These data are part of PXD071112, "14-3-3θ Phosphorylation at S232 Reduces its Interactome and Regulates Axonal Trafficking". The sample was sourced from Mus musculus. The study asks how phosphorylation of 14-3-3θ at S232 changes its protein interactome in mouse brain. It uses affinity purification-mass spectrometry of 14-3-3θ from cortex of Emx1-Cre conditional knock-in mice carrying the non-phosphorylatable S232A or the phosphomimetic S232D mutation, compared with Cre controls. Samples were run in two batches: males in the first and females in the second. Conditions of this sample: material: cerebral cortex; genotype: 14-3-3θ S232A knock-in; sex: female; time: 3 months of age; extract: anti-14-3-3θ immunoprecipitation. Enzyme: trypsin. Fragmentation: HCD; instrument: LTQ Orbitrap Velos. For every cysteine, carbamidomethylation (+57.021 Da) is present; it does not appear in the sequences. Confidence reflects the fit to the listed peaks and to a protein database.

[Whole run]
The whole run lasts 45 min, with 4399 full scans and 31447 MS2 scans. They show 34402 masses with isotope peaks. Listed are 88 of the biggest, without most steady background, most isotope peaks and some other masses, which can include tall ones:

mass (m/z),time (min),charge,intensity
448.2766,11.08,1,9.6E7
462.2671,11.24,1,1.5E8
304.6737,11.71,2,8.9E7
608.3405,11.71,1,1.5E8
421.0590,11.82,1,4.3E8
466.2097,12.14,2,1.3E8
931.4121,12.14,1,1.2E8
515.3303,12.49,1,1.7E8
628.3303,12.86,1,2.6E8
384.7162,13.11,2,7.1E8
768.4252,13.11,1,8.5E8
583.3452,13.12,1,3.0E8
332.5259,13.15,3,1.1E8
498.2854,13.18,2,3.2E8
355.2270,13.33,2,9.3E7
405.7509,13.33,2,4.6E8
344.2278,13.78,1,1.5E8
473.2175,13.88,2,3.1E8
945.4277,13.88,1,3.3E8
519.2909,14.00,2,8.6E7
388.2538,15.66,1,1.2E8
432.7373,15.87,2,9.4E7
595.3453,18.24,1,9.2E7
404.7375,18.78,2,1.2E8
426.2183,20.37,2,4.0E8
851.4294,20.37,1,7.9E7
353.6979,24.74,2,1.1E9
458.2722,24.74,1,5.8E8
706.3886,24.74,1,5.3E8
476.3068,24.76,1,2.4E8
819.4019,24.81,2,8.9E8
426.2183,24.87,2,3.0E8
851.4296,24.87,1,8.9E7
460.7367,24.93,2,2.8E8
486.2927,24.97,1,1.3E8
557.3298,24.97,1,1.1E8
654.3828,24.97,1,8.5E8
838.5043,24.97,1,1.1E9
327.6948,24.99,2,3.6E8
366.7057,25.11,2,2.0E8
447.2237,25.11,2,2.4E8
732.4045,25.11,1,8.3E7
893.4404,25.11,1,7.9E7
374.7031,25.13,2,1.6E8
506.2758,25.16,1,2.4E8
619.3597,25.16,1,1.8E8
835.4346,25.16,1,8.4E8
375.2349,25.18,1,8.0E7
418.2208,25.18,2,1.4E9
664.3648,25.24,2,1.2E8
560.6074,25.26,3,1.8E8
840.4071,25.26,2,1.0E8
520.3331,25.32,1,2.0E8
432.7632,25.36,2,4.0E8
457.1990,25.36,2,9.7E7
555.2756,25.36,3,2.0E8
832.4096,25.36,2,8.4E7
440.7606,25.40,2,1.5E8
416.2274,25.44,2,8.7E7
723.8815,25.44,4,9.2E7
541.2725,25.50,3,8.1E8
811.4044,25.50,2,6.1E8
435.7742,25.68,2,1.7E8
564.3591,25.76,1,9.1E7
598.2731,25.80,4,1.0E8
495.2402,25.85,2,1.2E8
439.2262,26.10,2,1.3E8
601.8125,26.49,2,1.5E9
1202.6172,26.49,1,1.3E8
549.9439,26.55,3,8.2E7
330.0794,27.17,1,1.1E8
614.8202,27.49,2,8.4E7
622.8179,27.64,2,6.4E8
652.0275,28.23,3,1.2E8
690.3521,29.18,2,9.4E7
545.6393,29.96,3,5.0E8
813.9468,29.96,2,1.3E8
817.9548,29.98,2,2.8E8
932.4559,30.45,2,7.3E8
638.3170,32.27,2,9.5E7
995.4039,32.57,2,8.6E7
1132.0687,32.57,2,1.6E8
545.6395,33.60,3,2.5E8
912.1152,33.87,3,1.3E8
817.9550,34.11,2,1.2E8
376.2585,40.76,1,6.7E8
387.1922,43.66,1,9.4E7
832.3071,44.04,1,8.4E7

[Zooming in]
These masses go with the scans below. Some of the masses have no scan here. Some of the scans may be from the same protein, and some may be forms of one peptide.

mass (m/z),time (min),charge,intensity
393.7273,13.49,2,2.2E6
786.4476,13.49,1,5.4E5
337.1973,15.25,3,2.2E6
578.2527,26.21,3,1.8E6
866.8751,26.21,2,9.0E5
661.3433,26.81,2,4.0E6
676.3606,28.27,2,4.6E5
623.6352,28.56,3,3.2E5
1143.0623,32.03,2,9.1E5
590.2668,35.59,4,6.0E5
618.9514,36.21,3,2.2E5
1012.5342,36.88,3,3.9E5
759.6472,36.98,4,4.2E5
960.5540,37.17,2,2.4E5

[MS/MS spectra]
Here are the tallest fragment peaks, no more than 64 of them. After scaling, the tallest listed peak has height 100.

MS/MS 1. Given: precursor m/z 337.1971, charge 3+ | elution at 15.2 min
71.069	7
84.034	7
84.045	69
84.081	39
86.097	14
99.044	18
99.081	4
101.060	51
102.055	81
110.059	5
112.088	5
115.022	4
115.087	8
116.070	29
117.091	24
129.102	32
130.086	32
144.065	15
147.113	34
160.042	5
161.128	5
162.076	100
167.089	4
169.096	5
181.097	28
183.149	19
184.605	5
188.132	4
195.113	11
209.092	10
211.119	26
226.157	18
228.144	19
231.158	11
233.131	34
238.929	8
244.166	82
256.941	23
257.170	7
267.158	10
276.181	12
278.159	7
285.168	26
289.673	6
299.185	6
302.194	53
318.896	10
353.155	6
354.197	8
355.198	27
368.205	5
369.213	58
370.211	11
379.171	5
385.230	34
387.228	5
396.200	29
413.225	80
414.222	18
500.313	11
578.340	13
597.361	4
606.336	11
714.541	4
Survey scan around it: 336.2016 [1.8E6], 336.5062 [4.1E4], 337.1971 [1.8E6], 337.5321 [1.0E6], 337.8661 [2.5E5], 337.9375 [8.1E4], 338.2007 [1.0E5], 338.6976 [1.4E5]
Annotation: [(147.113, "y1 +K"), (244.166, "y2 +P"), (387.228, "y3 +E(me)"), (500.313, "y4 +L"), (597.361, "y5 +P"), (299.185, "y5^2"), (228.144, "b2 +AR"), (285.168, "b3 +G"), (413.225, "b4 +Q"), (129.102, "y1-H2O"), (130.086, "y1-NH3"), (226.157, "y2-H2O"), (369.213, "y3-H2O"), (211.119, "b2-NH3"), (267.158, "b3-H2O"), (396.200, "b4-NH3"), (606.336, "b6-NH3"), (257.170, "a3"), (385.230, "a4"), (84.045, "Imm-Q-NH3"), (84.081, "Imm-K-NH3"), (86.097, "Imm-L/I"), (112.088, "Imm-R-NH3")]
Peptide: ARGQPLE(me)PK, probability 90%

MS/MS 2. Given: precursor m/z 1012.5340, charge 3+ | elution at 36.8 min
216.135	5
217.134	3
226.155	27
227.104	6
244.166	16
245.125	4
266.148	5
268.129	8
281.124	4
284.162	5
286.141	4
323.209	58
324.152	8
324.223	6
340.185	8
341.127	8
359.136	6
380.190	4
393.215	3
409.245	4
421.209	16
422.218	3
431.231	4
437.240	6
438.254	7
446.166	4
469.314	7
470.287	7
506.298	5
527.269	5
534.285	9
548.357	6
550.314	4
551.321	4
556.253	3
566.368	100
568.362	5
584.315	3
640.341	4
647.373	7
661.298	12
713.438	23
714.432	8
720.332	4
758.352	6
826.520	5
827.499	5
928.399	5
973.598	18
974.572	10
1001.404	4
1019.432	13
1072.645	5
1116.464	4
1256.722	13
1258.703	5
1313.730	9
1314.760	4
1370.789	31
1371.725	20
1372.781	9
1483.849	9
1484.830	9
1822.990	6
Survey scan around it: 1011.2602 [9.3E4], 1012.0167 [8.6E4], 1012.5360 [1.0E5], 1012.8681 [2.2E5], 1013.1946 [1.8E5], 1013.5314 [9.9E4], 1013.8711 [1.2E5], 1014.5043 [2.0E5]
Annotation: [(244.166, "y2 +PK"), (469.314, "y4 +PK"), (566.368, "y5 +P"), (713.438, "y6 +F"), (826.520, "y7 +I"), (973.598, "y8 +F"), (1072.645, "y9 +V"), (1370.789, "y13"), (286.141, "b3 +PST"), (446.166, "b4 +C"), (661.298, "b6 +SK"), (758.352, "b7 +P"), (1019.432, "b9 +TC"), (226.155, "y2-H2O"), (268.129, "b3-H2O"), (216.135, "int(SK)"), (227.104, "int(PE)"), (266.148, "int(PSV-H2O)"), (284.162, "int(PSV)"), (323.209, "int(PPK)"), (340.185, "int(PEL)"), (341.127, "int(PTC-H2O)"), (359.136, "int(PTC)"), (421.209, "int(PPPE)"), (431.231, "int(PSVF)"), (437.240, "int(PPEL)")]
Peptide: PSTCSKPTCPPPELLGGPSVFIFPPKPK, probability 99%

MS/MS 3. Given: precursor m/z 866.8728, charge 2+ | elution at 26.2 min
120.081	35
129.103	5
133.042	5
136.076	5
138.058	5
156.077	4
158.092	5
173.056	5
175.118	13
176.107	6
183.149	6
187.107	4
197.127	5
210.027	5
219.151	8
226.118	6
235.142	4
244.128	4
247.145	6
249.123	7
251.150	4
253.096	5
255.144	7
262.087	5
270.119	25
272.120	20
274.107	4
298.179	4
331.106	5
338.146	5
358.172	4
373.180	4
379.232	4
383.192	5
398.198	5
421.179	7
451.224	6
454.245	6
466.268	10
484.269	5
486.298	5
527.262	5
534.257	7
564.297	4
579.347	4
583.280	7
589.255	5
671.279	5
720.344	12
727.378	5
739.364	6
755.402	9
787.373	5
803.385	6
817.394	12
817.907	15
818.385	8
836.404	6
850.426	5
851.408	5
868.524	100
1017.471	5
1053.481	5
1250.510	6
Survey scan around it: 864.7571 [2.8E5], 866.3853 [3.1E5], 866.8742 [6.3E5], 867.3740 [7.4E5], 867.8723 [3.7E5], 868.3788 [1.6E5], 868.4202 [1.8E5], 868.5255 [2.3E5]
Annotation: [(270.119, "y2 +HN"), (454.245, "y4 +AL"), (583.280, "y5 +E"), (720.344, "y6 +H"), (1053.481, "y9 +SVM(ox)"), (173.056, "b2 +GD"), (272.120, "b3 +V"), (253.096, "y2-NH3"), (244.128, "a3"), (338.146, "int(HEA)"), (120.081, "Imm-F"), (133.042, "Imm-C(cam)")]
Peptide: GDVFTCSVM(ox)HEALHN, probability 99%

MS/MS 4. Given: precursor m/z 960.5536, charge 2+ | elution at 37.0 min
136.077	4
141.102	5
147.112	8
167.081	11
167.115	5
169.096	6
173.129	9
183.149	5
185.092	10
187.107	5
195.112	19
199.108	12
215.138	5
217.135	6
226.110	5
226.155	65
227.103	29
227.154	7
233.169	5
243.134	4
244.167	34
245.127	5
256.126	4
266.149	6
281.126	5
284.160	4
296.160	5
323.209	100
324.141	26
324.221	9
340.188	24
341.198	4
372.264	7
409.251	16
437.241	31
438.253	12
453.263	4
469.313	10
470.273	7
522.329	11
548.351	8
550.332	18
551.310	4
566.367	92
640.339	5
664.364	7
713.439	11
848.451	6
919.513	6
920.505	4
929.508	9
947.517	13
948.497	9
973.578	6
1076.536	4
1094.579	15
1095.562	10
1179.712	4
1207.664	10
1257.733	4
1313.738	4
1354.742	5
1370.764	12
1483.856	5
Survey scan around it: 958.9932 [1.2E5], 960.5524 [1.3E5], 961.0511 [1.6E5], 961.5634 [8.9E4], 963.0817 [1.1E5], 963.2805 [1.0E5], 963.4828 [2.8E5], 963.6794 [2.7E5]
Relative to scan 2, the neutral mass is about 1115.49 Da lighter. The peaks in common include that scan's y2, y4, y5, y6, y8 and y13.
Annotation: [(147.112, "y1 +K"), (244.167, "y2 +P"), (372.264, "y3 +K"), (469.313, "y4 +P"), (566.367, "y5 +P"), (713.439, "y6 +F"), (973.578, "y8 +FI"), (1313.738, "y12"), (1370.764, "y13 +G"), (1483.856, "y14 +L"), (195.112, "b2 +PP"), (437.241, "b4 +EL"), (550.332, "b5 +L"), (664.364, "b7 +GG"), (848.451, "b9 +PS"), (947.517, "b10 +V"), (1094.579, "b11 +F"), (1207.664, "b12 +I"), (1354.742, "b13 +F"), (226.155, "y2-H2O"), (929.508, "b10-H2O"), (296.160, "a3"), (522.329, "a5"), (266.149, "int(PSV-H2O)"), (284.160, "int(PSV)"), (323.209, "int(PPK)"), (340.188, "int(PEL)"), (470.273, "int(FPPK)")]
Peptide: PPELLGGPSVFIFPPKPK, probability 99%

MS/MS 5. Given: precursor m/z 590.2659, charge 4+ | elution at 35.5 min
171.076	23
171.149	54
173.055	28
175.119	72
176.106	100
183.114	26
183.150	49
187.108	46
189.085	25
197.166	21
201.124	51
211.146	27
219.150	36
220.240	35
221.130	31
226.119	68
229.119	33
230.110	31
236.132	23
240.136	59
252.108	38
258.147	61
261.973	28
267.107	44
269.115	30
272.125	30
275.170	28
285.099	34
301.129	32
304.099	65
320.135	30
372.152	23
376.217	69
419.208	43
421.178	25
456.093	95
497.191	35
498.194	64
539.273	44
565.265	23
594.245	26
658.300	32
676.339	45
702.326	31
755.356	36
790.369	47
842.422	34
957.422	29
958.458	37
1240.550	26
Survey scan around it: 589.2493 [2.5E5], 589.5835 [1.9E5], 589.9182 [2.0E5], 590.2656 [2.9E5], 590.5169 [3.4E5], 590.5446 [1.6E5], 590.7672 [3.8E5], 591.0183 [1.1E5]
Annotation: no assignments
Peptide: none found

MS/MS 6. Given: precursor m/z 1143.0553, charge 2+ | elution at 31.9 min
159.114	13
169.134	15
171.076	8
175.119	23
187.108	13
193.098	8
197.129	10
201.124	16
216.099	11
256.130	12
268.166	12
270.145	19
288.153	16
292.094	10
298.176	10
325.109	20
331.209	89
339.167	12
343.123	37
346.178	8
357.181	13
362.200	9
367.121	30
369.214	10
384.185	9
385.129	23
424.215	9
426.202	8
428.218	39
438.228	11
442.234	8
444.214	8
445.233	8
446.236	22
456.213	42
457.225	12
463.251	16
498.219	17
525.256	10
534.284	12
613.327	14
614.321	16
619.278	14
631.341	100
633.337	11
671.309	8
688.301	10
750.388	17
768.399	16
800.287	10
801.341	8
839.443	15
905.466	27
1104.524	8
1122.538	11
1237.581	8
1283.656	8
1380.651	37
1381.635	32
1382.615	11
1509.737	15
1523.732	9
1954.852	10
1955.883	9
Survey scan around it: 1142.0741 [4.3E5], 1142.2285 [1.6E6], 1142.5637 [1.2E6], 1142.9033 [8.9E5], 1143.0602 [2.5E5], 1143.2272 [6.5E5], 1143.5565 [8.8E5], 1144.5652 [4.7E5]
Annotation: [(362.200, "y3 +NTK"), (463.251, "y4 +T"), (534.284, "y5 +A"), (631.341, "y6 +P"), (768.399, "y7 +H"), (839.443, "y8 +A"), (1509.737, "y14"), (187.108, "b2 +VS"), (445.233, "y4-H2O"), (613.327, "y6-H2O"), (614.321, "y6-NH3"), (750.388, "y7-H2O"), (268.166, "b3-H2O"), (369.214, "b4-H2O"), (159.114, "a2"), (270.145, "int(PAT)"), (288.153, "int(SVT)"), (298.176, "int(PVT)"), (384.185, "int(PATN)")]
Peptide: VSVTSSSQPVTCNVAHPATNTK, probability 90%

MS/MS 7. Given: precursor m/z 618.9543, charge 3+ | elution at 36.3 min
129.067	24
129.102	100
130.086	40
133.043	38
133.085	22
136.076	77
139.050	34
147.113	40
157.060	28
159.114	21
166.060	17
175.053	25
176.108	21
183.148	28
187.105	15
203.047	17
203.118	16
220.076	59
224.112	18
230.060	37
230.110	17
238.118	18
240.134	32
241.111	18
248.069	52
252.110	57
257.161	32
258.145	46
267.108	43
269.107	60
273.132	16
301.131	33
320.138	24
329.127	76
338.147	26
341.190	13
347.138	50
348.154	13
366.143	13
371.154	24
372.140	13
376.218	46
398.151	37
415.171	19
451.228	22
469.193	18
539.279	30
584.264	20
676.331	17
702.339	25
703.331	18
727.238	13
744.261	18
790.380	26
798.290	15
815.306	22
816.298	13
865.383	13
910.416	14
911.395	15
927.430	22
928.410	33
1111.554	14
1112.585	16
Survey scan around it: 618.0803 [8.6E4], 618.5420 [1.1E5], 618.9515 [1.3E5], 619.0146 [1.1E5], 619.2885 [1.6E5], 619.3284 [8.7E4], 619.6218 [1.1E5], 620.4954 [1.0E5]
Annotation: [(147.113, "y1 +K"), (376.218, "y3 +TQ"), (539.279, "y4 +Y"), (676.331, "y5 +H"), (790.380, "y6 +N"), (927.430, "y7 +H"), (1111.554, "y9 +AL"), (248.069, "b2 +CS"), (347.138, "b3 +V"), (815.306, "b7"), (928.410, "b8 +L"), (129.102, "y1-H2O"), (130.086, "y1-NH3"), (257.161, "y2-H2O"), (258.145, "y2-NH3"), (910.416, "y7-NH3"), (230.060, "b2-H2O"), (329.127, "b3-H2O"), (133.043, "a1"), (220.076, "a2"), (159.114, "int(SV-CO)"), (187.105, "int(SV)"), (224.112, "int(HN-CO)"), (230.110, "int(TQ)"), (241.111, "int(MH-CO)"), (252.110, "int(HN)"), (267.108, "int(HE)"), (269.107, "int(MH)"), (338.147, "int(HEA)"), (415.171, "int(NHY)"), (451.228, "int(HEAL)"), (136.076, "Imm-Y")]
Peptide: CSVMHEALHNHYTQK, probability 90%

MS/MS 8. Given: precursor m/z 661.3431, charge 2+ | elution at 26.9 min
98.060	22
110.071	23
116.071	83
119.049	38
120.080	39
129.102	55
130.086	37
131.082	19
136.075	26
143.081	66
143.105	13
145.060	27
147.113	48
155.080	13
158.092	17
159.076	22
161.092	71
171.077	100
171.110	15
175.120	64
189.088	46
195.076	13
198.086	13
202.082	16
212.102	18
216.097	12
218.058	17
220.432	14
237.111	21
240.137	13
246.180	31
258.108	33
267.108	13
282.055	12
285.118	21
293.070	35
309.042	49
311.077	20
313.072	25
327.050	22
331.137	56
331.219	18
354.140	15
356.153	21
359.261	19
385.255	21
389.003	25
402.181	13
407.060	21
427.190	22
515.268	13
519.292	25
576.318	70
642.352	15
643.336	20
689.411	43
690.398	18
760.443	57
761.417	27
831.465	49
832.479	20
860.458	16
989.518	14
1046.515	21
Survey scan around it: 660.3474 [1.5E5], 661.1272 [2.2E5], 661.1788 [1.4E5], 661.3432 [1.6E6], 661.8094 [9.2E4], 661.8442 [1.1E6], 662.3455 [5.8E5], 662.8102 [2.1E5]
Annotation: [(147.113, "y1 +K"), (246.180, "y2 +V"), (359.261, "y3 +L"), (519.292, "y4 +C"), (576.318, "y5 +G"), (689.411, "y6 +L"), (760.443, "y7 +A"), (831.465, "y8 +A"), (189.088, "b2 +ST"), (129.102, "y1-H2O"), (130.086, "y1-NH3"), (515.268, "y11-NH3^2"), (171.077, "b2-H2O"), (258.108, "b3-H2O"), (161.092, "a2"), (198.086, "int(GGT-H2O)"), (202.082, "int(SGG)"), (216.097, "int(GGT)"), (402.181, "int(ALGC)")]
Peptide: STSGGTAALGCLVK, probability 99%
From: IgG3 (IGHG3, A0A4E9FT70)

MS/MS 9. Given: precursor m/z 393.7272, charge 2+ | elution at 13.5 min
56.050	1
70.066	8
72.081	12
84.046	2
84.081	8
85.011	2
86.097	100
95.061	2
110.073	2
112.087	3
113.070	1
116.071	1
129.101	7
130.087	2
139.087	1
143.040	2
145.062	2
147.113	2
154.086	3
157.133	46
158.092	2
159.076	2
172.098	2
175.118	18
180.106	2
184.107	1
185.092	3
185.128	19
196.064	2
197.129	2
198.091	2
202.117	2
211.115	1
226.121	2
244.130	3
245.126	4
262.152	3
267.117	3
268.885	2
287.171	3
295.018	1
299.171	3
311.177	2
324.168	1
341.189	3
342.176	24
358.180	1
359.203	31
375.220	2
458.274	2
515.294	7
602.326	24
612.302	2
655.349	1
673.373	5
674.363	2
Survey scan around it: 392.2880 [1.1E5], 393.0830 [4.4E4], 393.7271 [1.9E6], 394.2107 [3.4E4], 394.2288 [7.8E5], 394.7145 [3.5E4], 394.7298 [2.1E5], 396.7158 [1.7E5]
Annotation: [(175.118, "y1 +R"), (262.152, "y2 +S"), (359.203, "y3 +P"), (458.274, "y4 +V"), (515.294, "y5 +G"), (602.326, "y6 +S"), (673.373, "y7 +A"), (185.128, "b2 +LA"), (158.092, "y1-NH3"), (245.126, "y2-NH3"), (341.189, "y3-H2O"), (342.176, "y3-NH3"), (655.349, "y7-H2O"), (311.177, "b4-H2O"), (157.133, "a2"), (145.062, "int(SG)"), (159.076, "int(AS)"), (185.092, "int(PS)"), (197.129, "int(VP)"), (226.121, "int(SGV-H2O)"), (244.130, "int(SGV)"), (70.066, "Imm-P"), (72.081, "Imm-V"), (86.097, "Imm-L/I"), (112.087, "Imm-R-NH3")]
Peptide: LASGVPSR, probability 99%

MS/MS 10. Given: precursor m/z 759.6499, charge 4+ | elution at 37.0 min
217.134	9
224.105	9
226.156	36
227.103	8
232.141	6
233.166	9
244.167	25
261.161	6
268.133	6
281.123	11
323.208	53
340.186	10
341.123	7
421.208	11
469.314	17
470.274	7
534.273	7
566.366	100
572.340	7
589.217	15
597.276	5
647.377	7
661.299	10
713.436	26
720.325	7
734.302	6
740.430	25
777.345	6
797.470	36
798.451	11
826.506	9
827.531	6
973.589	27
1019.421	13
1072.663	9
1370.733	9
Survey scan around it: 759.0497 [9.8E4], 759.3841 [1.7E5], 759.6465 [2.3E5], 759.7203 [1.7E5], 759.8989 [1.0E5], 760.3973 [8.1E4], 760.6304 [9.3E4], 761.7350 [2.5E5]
Same neutral mass as scan 2, in a different charge state and at about the same time. Shared peaks include scan 2's b9, y2, y4, y5, y6, y7, y8 and y9.
Annotation: [(244.167, "y2 +PK"), (469.314, "y4 +PK"), (566.366, "y5 +P"), (713.436, "y6 +F"), (826.506, "y7 +I"), (973.589, "y8 +F"), (1072.663, "y9 +V"), (661.299, "b6"), (1019.421, "b9 +PTC"), (720.325, "b13^2"), (226.156, "y2-H2O"), (268.133, "b3-H2O"), (227.103, "int(PE)"), (233.166, "int(FI-CO)"), (261.161, "int(FI)"), (323.208, "int(PPK)"), (340.186, "int(PEL)"), (421.208, "int(PPPE)"), (470.274, "int(FPPK)"), (647.377, "int(PPPELL)")]
Peptide: PSTCSKPTCPPPELLGGPSVFIFPPKPK, probability 90%

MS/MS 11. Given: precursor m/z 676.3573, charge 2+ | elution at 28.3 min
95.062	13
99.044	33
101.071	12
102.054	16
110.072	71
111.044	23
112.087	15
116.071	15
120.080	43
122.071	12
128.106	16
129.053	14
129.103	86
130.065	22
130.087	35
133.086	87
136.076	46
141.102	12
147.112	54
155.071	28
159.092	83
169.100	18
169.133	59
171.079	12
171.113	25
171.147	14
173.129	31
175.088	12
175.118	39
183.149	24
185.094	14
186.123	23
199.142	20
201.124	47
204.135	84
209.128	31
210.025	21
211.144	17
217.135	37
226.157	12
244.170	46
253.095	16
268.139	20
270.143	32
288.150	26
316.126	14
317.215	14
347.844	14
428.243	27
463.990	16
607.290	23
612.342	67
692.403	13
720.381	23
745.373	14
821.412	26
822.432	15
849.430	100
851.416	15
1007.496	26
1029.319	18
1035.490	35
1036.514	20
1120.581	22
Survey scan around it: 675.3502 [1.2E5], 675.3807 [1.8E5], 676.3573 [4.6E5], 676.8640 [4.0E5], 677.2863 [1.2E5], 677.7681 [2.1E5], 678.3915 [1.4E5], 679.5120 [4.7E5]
Annotation: [(147.112, "y1 +K"), (204.135, "y2 +G"), (317.215, "y3 +I"), (268.139, "b2 +Q(-nh3)R"), (607.290, "b6"), (720.381, "b7 +L"), (849.430, "b8 +E"), (1035.490, "b9 +W"), (129.103, "y1-H2O"), (130.087, "y1-NH3"), (186.123, "y2-H2O"), (612.342, "y11-NH3^2"), (1007.496, "a9"), (101.071, "Imm-Q"), (102.054, "Imm-E"), (112.087, "Imm-R-NH3"), (159.092, "Imm-W")]
Peptide: Q(-nh3)RPGQGLEWIGK, probability 55% / QRPGQ(-nh3)GLEWIGK, probability 15% / other, probability 30%
From: Ig-like domain-containing protein (Q9D8L4), if the peptide is right

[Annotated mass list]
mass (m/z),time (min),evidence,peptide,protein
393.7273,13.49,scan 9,LASGVPSR,-
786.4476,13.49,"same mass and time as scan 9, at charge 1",LASGVPSR,-
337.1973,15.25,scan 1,ARGQPLE(me)PK,-
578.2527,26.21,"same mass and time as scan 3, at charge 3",GDVFTCSVM(ox)HEALHN,-
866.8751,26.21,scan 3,GDVFTCSVM(ox)HEALHN,-
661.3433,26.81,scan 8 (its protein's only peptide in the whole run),STSGGTAALGCLVK,IGHG3 (rests on one peptide)
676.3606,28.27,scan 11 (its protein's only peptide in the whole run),Q(-nh3)RPGQGLEWIGK (uncertain),"Ig-like domain-containing protein (Q9D8L4), if the peptide is right (rests on one peptide)"
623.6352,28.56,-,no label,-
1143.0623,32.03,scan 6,VSVTSSSQPVTCNVAHPATNTK,-
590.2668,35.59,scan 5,no label,-
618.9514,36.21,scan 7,CSVMHEALHNHYTQK,-
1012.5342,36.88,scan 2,PSTCSKPTCPPPELLGGPSVFIFPPKPK,-
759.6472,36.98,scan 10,PSTCSKPTCPPPELLGGPSVFIFPPKPK,-
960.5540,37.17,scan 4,PPELLGGPSVFIFPPKPK,-